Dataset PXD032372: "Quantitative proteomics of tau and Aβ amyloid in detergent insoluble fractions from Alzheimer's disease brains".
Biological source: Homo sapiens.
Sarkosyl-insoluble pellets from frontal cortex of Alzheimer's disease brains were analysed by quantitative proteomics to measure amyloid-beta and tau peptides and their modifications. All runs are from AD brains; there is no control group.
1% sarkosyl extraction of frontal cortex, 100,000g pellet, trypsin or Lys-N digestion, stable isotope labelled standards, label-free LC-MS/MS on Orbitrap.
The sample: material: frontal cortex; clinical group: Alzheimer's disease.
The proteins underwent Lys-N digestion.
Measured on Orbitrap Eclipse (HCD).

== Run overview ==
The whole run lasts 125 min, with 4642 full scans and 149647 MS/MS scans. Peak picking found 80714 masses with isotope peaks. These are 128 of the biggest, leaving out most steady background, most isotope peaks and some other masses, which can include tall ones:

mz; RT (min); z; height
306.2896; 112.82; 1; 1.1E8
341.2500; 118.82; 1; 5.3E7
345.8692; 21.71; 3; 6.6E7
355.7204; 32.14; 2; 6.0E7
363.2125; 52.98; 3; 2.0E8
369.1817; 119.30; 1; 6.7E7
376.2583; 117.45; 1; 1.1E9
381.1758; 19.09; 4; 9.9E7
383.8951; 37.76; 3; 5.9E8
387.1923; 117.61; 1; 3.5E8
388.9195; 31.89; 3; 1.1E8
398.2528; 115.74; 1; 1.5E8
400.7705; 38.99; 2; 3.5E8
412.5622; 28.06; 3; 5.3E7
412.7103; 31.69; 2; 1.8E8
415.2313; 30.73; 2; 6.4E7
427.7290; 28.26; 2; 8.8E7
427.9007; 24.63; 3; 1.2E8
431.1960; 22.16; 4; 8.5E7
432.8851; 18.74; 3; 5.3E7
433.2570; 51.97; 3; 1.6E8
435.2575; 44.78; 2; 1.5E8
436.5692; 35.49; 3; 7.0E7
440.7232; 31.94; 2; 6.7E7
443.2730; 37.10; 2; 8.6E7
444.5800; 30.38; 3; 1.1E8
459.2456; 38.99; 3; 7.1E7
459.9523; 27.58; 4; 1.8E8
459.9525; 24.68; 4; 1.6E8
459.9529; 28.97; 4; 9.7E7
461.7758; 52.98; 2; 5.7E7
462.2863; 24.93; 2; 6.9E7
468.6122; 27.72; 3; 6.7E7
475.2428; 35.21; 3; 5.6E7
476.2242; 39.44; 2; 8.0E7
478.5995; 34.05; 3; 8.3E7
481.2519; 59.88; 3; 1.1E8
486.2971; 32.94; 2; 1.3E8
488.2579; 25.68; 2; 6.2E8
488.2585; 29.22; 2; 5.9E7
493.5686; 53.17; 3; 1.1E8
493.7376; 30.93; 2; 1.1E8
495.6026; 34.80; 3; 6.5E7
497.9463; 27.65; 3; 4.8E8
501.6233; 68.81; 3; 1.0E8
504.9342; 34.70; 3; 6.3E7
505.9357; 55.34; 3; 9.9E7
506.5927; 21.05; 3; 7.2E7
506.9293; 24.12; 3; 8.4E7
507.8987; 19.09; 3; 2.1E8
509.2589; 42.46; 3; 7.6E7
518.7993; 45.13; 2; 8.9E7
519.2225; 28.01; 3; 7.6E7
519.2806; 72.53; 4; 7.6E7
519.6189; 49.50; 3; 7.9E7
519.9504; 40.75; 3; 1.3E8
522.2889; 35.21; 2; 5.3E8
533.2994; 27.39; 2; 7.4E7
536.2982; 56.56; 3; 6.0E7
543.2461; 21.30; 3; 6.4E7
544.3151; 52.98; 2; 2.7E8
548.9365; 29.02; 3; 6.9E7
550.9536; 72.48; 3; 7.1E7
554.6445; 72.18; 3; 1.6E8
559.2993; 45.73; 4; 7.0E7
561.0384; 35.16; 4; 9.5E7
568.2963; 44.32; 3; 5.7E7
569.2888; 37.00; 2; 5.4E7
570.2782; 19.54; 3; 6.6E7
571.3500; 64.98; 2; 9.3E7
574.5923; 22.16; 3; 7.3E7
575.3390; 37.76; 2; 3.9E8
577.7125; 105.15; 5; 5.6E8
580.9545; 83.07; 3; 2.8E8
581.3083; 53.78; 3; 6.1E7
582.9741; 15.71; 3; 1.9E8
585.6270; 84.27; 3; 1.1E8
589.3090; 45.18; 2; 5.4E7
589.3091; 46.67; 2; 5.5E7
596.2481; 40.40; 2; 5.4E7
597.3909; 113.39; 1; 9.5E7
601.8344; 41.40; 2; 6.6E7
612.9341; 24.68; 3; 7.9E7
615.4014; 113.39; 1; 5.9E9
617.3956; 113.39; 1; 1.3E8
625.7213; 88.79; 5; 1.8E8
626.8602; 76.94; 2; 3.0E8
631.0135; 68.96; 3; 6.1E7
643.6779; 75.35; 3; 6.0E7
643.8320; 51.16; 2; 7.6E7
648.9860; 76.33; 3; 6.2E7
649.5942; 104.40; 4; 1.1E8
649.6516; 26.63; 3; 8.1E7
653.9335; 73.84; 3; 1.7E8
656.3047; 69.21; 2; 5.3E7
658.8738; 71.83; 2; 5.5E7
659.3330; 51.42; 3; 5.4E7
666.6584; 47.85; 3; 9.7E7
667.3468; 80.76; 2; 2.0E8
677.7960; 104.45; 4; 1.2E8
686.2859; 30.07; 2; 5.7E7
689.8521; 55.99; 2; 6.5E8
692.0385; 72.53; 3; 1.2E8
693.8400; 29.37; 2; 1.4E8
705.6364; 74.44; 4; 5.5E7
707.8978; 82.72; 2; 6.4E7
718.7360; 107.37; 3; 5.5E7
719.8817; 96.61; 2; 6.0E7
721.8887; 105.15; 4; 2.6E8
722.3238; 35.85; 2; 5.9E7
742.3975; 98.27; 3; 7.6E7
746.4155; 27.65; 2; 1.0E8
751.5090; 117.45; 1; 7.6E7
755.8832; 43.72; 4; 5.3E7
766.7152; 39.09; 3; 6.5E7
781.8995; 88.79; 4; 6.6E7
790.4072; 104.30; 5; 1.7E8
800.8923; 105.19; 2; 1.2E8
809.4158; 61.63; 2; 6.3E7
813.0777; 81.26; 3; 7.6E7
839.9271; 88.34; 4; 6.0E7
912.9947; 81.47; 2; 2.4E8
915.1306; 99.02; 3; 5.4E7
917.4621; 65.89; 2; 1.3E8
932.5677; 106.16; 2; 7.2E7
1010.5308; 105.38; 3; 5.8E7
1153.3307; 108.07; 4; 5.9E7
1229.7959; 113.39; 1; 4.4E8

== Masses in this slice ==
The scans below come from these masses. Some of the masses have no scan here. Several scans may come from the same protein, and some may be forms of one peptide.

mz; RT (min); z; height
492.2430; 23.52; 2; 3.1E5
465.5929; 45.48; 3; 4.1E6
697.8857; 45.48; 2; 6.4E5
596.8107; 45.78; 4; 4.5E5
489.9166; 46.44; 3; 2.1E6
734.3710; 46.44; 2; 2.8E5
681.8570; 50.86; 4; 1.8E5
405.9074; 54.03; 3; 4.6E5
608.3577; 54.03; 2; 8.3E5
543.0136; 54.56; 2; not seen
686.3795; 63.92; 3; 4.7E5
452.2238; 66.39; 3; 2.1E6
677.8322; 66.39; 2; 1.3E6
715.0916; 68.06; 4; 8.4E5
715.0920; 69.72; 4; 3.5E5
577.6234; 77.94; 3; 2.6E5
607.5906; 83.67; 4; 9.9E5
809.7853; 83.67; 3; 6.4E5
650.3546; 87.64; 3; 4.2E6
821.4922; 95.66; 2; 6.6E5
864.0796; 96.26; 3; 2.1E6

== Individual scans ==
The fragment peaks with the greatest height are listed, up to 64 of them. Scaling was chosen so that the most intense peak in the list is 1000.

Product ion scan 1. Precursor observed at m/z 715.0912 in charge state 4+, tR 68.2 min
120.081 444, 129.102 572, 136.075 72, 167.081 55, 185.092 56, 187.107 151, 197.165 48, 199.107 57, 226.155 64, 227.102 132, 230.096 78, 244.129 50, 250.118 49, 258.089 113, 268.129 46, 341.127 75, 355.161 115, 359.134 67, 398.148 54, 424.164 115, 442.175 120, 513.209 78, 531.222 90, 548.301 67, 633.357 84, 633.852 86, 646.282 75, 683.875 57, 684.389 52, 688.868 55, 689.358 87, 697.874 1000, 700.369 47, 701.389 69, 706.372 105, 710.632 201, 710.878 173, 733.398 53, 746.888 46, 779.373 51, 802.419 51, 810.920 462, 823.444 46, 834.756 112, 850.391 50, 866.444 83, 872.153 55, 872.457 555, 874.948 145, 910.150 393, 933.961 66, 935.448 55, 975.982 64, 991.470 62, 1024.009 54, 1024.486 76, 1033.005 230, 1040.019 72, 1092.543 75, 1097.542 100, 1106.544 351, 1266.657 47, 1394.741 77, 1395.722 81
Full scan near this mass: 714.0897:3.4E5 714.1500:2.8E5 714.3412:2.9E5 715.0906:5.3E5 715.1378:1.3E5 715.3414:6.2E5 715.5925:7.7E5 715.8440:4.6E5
Fragment matches: 187.107 -> y2 | 646.282 -> y6 | 226.155 -> b2 | 548.301 -> b9++ | 633.357 -> b11++ | 1394.741 -> b12 | 697.874 -> b12++ | 810.920 -> b14++ | 874.948 -> b15++ | 975.982 -> b17++ | 1033.005 -> b19++ | 1106.544 -> b20++ | 531.222 -> y5-H2O | 688.868 -> b12-H2O++ | 689.358 -> b12-NH3++ | 802.419 -> b14-NH3++ | 866.444 -> b15-NH3++ | 1024.009 -> b19-H2O++ | 1024.486 -> b19-NH3++ | 1097.542 -> b20-H2O++ | 199.107 -> int. EP-CO | 227.102 -> int. EP | 230.096 -> int. PC(cam)-CO | 258.089 -> int. PC(cam) | 355.161 -> int. PEQ | 120.081 -> immonium F
First choice: KPKPREPFDLGEPEQSN(deam)GGFPC(cam)TTAP
Probability: 0.85
Protein: Endophilin-A2 (SH3GL1, Q99961)

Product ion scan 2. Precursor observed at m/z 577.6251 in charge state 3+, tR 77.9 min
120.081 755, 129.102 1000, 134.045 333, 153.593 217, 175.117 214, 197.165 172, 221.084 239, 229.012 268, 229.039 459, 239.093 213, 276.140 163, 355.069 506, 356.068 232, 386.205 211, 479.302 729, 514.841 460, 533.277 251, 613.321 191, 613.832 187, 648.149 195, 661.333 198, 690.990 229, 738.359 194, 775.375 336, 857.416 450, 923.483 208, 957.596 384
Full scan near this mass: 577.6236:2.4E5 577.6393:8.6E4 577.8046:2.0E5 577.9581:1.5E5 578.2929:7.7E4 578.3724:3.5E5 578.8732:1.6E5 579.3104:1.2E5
Fragment matches: 134.045 -> y1 | 857.416 -> y7 | 386.205 -> b4 | 533.277 -> b5 | 661.333 -> b6 | 775.375 -> b7 | 613.321 -> b11++ | 120.081 -> immonium F
First choice: KDAAFQNVLTHVC(cam)LD
Probability: 0.90
Protein: Outer mitochondrial transmembrane helix translocase (ATAD1, Q8NBU5)

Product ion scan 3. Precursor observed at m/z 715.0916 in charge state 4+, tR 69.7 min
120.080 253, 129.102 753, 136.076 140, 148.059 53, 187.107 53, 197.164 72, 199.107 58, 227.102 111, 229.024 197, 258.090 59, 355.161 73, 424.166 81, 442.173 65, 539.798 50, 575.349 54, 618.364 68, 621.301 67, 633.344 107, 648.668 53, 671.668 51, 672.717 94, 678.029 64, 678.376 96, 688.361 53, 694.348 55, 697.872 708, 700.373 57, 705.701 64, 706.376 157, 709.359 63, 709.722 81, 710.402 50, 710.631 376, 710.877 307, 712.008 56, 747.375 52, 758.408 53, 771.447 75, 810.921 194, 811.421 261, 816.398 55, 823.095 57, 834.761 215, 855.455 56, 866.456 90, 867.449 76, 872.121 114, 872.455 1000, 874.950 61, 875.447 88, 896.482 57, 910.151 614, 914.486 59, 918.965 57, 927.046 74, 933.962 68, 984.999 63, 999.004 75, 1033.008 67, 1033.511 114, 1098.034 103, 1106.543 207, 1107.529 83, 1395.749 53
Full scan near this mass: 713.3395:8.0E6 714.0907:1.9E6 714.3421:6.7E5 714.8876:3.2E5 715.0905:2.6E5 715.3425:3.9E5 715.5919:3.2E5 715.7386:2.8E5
The same precursor as scan 1, but 2 min later. Shared peaks include that scan's b11++, b12++, b14++, b15++, b19++, b20++ and y2.
Fragment matches: 187.107 -> y2 | 633.344 -> b11++ | 697.872 -> b12++ | 810.921 -> b14++ | 874.950 -> b15++ | 1033.008 -> b19++ | 1106.543 -> b20++ | 539.798 -> b9-NH3++ | 1098.034 -> b20-NH3++ | 355.161 -> int. PEQ | 120.080 -> immonium F | 811.421 -> b14++ isotope | 875.447 -> b15++ isotope | 1033.511 -> b19++ isotope
First choice: KPKPREPFDLGEPEQSN(deam)GGFPC(cam)TTAP
Probability: 0.70
Lower-ranked matches: KPKPREPFDLGEPEQ(deam)SNGGFPC(cam)TTAP (prob. 0.15)
Protein: Endophilin-A2 (SH3GL1, Q99961)

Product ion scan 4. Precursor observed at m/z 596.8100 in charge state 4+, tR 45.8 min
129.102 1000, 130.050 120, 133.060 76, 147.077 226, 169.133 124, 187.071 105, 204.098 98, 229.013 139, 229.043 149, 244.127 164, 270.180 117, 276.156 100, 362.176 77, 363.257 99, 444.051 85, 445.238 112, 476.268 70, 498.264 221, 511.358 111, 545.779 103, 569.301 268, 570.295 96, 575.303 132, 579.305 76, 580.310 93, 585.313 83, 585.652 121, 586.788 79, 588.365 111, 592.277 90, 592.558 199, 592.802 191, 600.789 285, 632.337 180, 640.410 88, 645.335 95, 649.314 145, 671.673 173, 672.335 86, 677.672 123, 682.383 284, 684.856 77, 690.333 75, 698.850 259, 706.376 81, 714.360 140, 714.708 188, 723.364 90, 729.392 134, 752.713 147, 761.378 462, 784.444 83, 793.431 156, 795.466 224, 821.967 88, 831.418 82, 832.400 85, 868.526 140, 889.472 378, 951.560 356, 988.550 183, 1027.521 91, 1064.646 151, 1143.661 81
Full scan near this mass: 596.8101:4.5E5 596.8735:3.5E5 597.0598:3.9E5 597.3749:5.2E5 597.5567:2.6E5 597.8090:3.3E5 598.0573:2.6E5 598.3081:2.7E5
Fragment matches: 632.337 -> y6 | 761.378 -> y7 | 889.472 -> y8 | 445.238 -> y8++ | 988.550 -> y9 | 1027.521 -> y18++ | 714.360 -> y19+++ | 752.713 -> y20+++ | 244.127 -> b2 | 600.789 -> b10++ | 649.314 -> b11++ | 698.850 -> b12++ | 187.071 -> y2-H2O | 592.277 -> b10-NH3++ | 690.333 -> b12-NH3++ | 592.558 -> p-NH3++++
First choice: KDSSQTSRFYPVVKEGRTLDA
Probability: 0.90
Protein: La-related protein 1 (LARP1, Q6PKG0)

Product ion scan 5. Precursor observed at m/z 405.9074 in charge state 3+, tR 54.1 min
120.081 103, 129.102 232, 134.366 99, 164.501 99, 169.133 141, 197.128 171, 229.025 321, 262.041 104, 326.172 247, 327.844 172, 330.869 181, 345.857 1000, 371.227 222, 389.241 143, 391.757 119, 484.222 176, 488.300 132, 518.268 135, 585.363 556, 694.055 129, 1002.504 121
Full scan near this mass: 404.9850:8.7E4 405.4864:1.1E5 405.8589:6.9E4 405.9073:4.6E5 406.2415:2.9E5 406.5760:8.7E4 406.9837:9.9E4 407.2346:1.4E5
Fragment matches: 389.241 -> y3 | 488.300 -> y4 | 585.363 -> y5 | 518.268 -> b4 | 129.102 -> y1-H2O | 371.227 -> y3-H2O | 326.172 -> int. PVE | 120.081 -> immonium F
First choice: KFNQLPVELK
Probability: 0.90
Protein: Palmitoyl-protein thioesterase ABHD10, mitochondrial (ABHD10, Q9NUJ1)

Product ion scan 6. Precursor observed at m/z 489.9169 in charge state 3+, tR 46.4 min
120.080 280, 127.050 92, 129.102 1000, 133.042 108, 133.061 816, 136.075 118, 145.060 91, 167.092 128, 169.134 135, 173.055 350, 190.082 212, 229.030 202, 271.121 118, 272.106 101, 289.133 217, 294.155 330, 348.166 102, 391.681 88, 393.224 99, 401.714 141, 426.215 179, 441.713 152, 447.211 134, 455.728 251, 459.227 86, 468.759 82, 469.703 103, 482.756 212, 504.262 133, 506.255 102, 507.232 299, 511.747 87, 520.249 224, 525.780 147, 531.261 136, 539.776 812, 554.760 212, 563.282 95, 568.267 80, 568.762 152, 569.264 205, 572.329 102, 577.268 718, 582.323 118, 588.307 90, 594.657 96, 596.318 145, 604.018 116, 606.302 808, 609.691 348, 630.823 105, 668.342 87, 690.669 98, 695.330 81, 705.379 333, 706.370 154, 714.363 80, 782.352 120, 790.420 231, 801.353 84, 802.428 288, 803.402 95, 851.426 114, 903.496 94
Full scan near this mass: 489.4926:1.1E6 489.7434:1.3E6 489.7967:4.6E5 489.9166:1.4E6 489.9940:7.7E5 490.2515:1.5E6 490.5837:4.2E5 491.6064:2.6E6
Fragment matches: 133.061 -> y1 | 190.082 -> y2 | 289.133 -> b2 | 714.363 -> b6 | 851.426 -> b7 | 426.215 -> b7++ | 482.756 -> b8++ | 539.776 -> b9++ | 596.318 -> b10++ | 668.342 -> b12++ | 173.055 -> y2-NH3 | 271.121 -> b2-H2O | 272.106 -> b2-NH3 | 531.261 -> b9-NH3++ | 630.823 -> b11-H2O++ | 133.042 -> immonium C(cam)
First choice: KC(cam)PNLTHLNLSGN
Probability: 0.99
Protein: Acidic leucine-rich nuclear phosphoprotein 32 family member A (ANP32A, P39687)

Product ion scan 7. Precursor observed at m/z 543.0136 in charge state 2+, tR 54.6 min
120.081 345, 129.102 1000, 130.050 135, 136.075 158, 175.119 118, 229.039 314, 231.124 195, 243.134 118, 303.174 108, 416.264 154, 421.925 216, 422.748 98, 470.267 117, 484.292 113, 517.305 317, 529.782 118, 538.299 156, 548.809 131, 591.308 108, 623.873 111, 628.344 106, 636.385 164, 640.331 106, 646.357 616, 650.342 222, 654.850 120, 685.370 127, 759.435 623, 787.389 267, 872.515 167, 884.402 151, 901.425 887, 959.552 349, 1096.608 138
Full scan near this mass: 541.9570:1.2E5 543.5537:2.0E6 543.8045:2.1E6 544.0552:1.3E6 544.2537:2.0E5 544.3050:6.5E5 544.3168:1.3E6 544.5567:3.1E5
Fragment matches: none
First choice: no reliable match
Seems to contain ions of: KKHLEINPDHSIIETLRQ [z=4] - 416.264 -> y3 | 636.385 -> b5 | 759.435 -> y6 | 872.515 -> y7 | 959.552 -> y8 | 1096.608 -> y9

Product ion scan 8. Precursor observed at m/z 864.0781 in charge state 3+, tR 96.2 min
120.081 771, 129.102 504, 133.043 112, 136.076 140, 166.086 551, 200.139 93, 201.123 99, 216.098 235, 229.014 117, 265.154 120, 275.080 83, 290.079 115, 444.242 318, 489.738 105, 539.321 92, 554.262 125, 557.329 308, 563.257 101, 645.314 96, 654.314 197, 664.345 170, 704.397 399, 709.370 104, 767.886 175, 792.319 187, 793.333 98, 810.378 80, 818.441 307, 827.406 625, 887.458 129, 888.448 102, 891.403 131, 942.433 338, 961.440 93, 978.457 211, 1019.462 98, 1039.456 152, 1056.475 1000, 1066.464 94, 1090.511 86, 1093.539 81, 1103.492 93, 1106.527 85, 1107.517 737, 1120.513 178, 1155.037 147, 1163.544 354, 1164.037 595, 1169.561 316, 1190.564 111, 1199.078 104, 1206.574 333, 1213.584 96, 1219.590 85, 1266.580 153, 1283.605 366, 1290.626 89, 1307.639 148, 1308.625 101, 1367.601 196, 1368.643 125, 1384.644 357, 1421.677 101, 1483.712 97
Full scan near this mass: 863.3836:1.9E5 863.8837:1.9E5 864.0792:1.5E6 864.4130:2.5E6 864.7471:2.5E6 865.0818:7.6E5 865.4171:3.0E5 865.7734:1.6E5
Fragment matches: 166.086 -> y1 | 265.154 -> y2 | 664.345 -> y5 | 827.406 -> y6 | 942.433 -> y7 | 1056.475 -> y8 | 1169.561 -> y9 | 1283.605 -> y10 | 1384.644 -> y11 | 1483.712 -> y12 | 444.242 -> b4 | 557.329 -> b5 | 704.397 -> b6 | 818.441 -> b7 | 489.738 -> b8++ | 1107.517 -> b9 | 554.262 -> b9++ | 1206.574 -> b10 | 1307.639 -> b11 | 654.314 -> b11++ | 1421.677 -> b12 | 767.886 -> b13++ | 1106.527 -> b18++ | 1163.544 -> b19++ | 810.378 -> y6-NH3 | 1039.456 -> y8-NH3 | 1266.580 -> y10-NH3 | 539.321 -> b5-H2O | 961.440 -> b8-NH3 | 645.314 -> b11-H2O++ | 1155.037 -> b19-NH3++ | 201.123 -> int. SL | 216.098 -> int. TN | 275.080 -> int. NC(cam) | 290.079 -> int. C(cam)E | 563.257 -> int. YREN | 120.081 -> immonium F | 133.043 -> immonium C(cam) | 136.076 -> immonium Y | 1164.037 -> b19++ isotope
First choice: KSLDLFNC(cam)EVTNLNDYRENVF
Probability: 0.99
Protein: Acidic leucine-rich nuclear phosphoprotein 32 family member A (ANP32A, P39687)

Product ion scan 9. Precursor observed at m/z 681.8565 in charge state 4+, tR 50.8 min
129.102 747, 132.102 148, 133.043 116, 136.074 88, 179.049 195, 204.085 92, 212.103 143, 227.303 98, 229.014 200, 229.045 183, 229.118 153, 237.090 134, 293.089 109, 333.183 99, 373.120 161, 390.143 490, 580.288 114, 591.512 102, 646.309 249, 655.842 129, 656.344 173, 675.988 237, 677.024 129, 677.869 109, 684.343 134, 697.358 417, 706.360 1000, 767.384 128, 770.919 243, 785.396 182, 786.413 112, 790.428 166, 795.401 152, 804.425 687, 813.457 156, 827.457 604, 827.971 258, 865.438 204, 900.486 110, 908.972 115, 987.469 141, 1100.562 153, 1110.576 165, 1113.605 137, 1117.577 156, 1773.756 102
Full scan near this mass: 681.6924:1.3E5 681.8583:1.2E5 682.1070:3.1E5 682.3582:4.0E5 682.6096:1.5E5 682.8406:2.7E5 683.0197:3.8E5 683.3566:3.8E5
Fragment matches: 132.102 -> y1 | 333.183 -> y3 | 1117.577 -> y10 | 646.309 -> b6 | 655.842 -> b13++ | 706.360 -> b14++ | 804.425 -> b16++ | 229.118 -> y2-NH3 | 1100.562 -> y10-NH3 | 1110.576 -> y22-NH3++ | 697.358 -> b14-H2O++ | 656.344 -> b13++ isotope
First choice: KETESAPGSPRAVTPVPTKTEEVSNL
Probability: 0.60
Protein: La-related protein 1 (LARP1, Q6PKG0), if the peptide is right

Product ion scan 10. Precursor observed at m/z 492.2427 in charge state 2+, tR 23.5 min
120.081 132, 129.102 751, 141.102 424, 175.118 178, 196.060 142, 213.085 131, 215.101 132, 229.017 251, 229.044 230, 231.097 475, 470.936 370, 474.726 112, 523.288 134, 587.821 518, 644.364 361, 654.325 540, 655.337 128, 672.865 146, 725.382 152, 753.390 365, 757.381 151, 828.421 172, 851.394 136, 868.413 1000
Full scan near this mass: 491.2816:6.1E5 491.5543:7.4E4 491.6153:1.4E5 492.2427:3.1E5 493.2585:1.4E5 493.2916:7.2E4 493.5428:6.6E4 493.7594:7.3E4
Fragment matches: 231.097 -> y2 | 654.325 -> b7 | 753.390 -> b8 | 868.413 -> b9 | 213.085 -> y2-H2O | 851.394 -> b9-NH3
First choice: KGQGPGEVDP
Probability: 0.90
Protein: NADH dehydrogenase [ubiquinone] 1 beta subcomplex subunit 7 (NDUFB7, P17568)

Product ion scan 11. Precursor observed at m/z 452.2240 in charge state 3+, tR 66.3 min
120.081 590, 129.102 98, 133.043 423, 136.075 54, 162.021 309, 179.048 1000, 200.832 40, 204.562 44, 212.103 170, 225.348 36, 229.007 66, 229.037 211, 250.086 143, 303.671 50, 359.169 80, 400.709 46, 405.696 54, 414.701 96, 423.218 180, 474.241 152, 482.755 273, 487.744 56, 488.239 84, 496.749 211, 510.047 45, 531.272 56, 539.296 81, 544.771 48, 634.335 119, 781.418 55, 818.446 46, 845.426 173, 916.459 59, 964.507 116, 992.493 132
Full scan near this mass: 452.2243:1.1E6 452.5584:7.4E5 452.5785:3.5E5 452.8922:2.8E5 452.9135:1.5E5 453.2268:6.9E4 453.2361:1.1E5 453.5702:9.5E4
Fragment matches: 179.048 -> y1 | 250.086 -> y2 | 634.335 -> b5 | 845.426 -> b7 | 423.218 -> b7++ | 992.493 -> b8 | 496.749 -> b8++ | 414.701 -> b7-NH3++ | 487.744 -> b8-H2O++ | 488.239 -> b8-NH3++ | 212.103 -> int. PN | 359.169 -> int. RDS | 120.081 -> immonium F | 133.043 -> immonium C(cam)
First choice: KRDSFPNFLAC(cam)
Probability: 0.99
Protein: NADH dehydrogenase [ubiquinone] 1 beta subcomplex subunit 7 (NDUFB7, P17568)

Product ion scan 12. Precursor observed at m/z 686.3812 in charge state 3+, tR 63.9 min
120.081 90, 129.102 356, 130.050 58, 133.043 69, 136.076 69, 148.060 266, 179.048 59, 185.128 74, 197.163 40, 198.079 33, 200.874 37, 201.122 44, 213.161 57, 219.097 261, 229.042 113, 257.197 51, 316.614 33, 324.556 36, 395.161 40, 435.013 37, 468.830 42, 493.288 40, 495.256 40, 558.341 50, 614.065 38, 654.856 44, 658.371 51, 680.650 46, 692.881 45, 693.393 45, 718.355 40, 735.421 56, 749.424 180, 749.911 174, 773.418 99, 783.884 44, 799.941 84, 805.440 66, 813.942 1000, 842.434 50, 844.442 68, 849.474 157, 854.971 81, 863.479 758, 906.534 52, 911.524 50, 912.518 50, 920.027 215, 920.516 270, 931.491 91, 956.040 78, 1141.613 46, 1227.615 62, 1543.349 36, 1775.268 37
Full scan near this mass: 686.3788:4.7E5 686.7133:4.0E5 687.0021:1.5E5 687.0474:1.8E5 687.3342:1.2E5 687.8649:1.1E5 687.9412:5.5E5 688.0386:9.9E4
Fragment matches: 148.060 -> y1 | 219.097 -> y2 | 257.197 -> b2 | 129.102 -> b2++ | 692.881 -> b13++ | 749.424 -> b14++ | 813.942 -> b15++ | 863.479 -> b16++ | 920.027 -> b17++ | 130.050 -> y1-H2O | 805.440 -> b15-NH3++ | 854.971 -> b16-NH3++ | 185.128 -> int. LA | 201.122 -> int. LS | 213.161 -> int. VL
First choice: KKLELSDNRVSGGLEVLAE
Probability: 0.90
Protein: Acidic leucine-rich nuclear phosphoprotein 32 family member A (ANP32A, P39687)

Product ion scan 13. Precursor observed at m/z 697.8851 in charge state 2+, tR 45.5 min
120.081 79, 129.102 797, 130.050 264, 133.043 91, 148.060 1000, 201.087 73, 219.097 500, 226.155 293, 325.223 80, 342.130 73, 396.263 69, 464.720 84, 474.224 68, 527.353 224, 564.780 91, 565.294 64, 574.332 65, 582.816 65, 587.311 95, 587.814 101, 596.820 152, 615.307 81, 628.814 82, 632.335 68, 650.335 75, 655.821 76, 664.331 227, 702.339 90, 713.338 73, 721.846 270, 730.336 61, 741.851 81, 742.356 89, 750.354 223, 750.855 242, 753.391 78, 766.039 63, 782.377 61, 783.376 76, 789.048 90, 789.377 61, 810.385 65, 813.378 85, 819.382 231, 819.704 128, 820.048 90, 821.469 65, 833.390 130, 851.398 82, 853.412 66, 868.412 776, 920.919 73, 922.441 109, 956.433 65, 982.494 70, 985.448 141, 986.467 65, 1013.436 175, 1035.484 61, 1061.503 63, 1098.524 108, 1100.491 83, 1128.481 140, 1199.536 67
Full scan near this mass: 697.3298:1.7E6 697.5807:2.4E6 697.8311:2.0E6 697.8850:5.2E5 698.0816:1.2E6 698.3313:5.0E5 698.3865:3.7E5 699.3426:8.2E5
Fragment matches: 527.353 -> y5 | 753.391 -> b8 | 868.412 -> b9 | 596.820 -> b12++ | 632.335 -> b13++ | 587.814 -> b12-H2O++
First choice: KGQGPGEVDPKVAL
Probability: 0.90
Protein: NADH dehydrogenase [ubiquinone] 1 beta subcomplex subunit 7 (NDUFB7, P17568)

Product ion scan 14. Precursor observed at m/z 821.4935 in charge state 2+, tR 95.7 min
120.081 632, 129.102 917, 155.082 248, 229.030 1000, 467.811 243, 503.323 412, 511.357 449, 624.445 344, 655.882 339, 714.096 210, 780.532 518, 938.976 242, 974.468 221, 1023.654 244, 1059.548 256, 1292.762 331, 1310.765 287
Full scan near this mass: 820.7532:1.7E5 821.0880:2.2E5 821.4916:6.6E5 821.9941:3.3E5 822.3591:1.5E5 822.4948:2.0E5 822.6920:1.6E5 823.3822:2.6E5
Fragment matches: 511.357 -> b5 | 624.445 -> b6 | 780.532 -> b8 | 1023.654 -> b11 | 1310.765 -> b14 | 655.882 -> b14++ | 467.811 -> b10-H2O++ | 503.323 -> b11-H2O++ | 1292.762 -> b14-H2O
First choice: KVVALIGVATAADTLVT
Probability: 0.90
Protein: Palmitoyl-protein thioesterase ABHD10, mitochondrial (ABHD10, Q9NUJ1)

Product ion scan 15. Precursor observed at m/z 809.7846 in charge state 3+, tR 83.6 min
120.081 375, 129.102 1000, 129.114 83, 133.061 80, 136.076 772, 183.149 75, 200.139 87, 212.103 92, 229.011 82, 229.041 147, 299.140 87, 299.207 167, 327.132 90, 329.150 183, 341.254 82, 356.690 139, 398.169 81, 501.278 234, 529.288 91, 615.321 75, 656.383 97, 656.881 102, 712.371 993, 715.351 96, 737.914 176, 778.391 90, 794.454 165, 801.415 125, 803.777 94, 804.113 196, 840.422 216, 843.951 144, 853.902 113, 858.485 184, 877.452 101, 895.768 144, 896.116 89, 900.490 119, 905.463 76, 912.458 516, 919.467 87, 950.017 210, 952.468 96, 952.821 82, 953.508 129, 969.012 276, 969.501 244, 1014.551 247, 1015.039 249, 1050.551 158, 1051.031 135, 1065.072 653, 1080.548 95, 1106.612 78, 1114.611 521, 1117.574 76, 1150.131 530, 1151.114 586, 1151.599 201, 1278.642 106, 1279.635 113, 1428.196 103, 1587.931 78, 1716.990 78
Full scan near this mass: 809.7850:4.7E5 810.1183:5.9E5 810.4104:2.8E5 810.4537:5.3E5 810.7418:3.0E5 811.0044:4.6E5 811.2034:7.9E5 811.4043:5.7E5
Fragment matches: 501.278 -> y5 | 615.321 -> y6 | 712.371 -> y7 | 356.690 -> y7++ | 840.422 -> y8 | 953.508 -> y9 | 843.951 -> y15++ | 900.490 -> y16++ | 950.017 -> y17++ | 1014.551 -> y18++ | 1065.072 -> y19++ | 1114.611 -> y20++ | 1150.131 -> y21++ | 200.139 -> b2 | 299.207 -> b3 | 529.288 -> b5 | 656.383 -> b12++ | 737.914 -> b13++ | 1587.931 -> b14 | 794.454 -> b14++ | 858.485 -> b15++ | 803.777 -> p-H2O+++ | 804.113 -> p-NH3+++ | 212.103 -> int. PN | 129.114 -> immonium R | 136.076 -> immonium Y | 656.881 -> b12++ isotope
First choice: KAVTEVLARTIEYLQPNPASRA
Probability: 0.99
Protein: Endophilin-A2 (SH3GL1, Q99961)

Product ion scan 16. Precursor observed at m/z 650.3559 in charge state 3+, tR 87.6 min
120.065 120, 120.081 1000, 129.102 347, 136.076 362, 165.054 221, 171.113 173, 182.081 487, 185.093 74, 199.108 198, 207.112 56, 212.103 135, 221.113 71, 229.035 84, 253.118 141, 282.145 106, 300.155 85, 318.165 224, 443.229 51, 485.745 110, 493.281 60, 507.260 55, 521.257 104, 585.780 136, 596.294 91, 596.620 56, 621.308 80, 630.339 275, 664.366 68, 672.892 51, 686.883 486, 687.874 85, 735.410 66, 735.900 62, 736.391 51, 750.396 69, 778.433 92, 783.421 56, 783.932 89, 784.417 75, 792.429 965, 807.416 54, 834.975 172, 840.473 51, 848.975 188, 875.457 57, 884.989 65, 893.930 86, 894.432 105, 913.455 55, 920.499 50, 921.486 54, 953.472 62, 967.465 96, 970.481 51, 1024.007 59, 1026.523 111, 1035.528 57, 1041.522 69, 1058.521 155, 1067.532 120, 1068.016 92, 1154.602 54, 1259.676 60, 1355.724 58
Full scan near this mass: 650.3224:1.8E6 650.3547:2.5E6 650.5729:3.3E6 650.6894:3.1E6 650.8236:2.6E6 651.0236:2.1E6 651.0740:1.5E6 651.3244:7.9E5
Fragment matches: 182.081 -> y1 | 253.118 -> y2 | 664.366 -> b6 | 1259.676 -> b11 | 630.339 -> b11++ | 686.883 -> b12++ | 735.410 -> b13++ | 792.429 -> b14++ | 848.975 -> b15++ | 1154.602 -> y10-H2O | 300.155 -> b3-NH3 | 1355.724 -> b12-NH3 | 783.421 -> b14-H2O++ | 212.103 -> int. PN | 120.081 -> immonium F | 136.076 -> immonium Y
First choice: KTSLSFLNRPDLPNLAY
Probability: 0.90
Protein: Palmitoyl-protein thioesterase ABHD10, mitochondrial (ABHD10, Q9NUJ1)

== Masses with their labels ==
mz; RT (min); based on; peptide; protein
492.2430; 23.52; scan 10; KGQGPGEVDP; NDUFB7
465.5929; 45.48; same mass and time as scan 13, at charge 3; KGQGPGEVDPKVAL; NDUFB7
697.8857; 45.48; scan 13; KGQGPGEVDPKVAL; NDUFB7
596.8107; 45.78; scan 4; KDSSQTSRFYPVVKEGRTLDA; LARP1
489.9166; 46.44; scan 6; KC(cam)PNLTHLNLSGN; ANP32A
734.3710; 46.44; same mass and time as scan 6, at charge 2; KC(cam)PNLTHLNLSGN; ANP32A
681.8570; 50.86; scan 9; KETESAPGSPRAVTPVPTKTEEVSNL (uncertain); LARP1, if the peptide is right
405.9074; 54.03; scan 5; KFNQLPVELK; ABHD10
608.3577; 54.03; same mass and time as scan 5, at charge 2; KFNQLPVELK; ABHD10
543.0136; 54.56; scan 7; unlabelled; -
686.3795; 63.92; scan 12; KKLELSDNRVSGGLEVLAE; ANP32A
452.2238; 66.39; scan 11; KRDSFPNFLAC(cam); NDUFB7
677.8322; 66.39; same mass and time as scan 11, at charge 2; KRDSFPNFLAC(cam); NDUFB7
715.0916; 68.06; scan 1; KPKPREPFDLGEPEQSN(deam)GGFPC(cam)TTAP; SH3GL1
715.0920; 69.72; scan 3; KPKPREPFDLGEPEQSN(deam)GGFPC(cam)TTAP (site uncertain); SH3GL1
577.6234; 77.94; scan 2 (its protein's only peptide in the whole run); KDAAFQNVLTHVC(cam)LD; ATAD1 (rests on one peptide)
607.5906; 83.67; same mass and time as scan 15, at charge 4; KAVTEVLARTIEYLQPNPASRA; SH3GL1
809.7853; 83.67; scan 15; KAVTEVLARTIEYLQPNPASRA; SH3GL1
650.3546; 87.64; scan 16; KTSLSFLNRPDLPNLAY; ABHD10
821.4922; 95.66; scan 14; KVVALIGVATAADTLVT; ABHD10
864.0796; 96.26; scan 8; KSLDLFNC(cam)EVTNLNDYRENVF; ANP32A

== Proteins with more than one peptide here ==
- Scans 1, 3 and 15: 2 peptides of Endophilin-A2 (SH3GL1, Q99961). These scans cover residues 45-66 and 256-281 of its 368 residues.
- Scans 5, 14 and 16: 3 peptides of Palmitoyl-protein thioesterase ABHD10, mitochondrial (ABHD10, Q9NUJ1). These scans cover residues 52-68 and 168-194 of its 306 residues.
- Scans 6, 8 and 12: 3 peptides of Acidic leucine-rich nuclear phosphoprotein 32 family member A (ANP32A, P39687). These scans cover residues 67-98 and 116-136 of its 249 residues.
- Scans 10, 11 and 13: 3 peptides of NADH dehydrogenase [ubiquinone] 1 beta subcomplex subunit 7 (NDUFB7, P17568). These scans cover residues 70-80 and 124-137 of its 137 residues.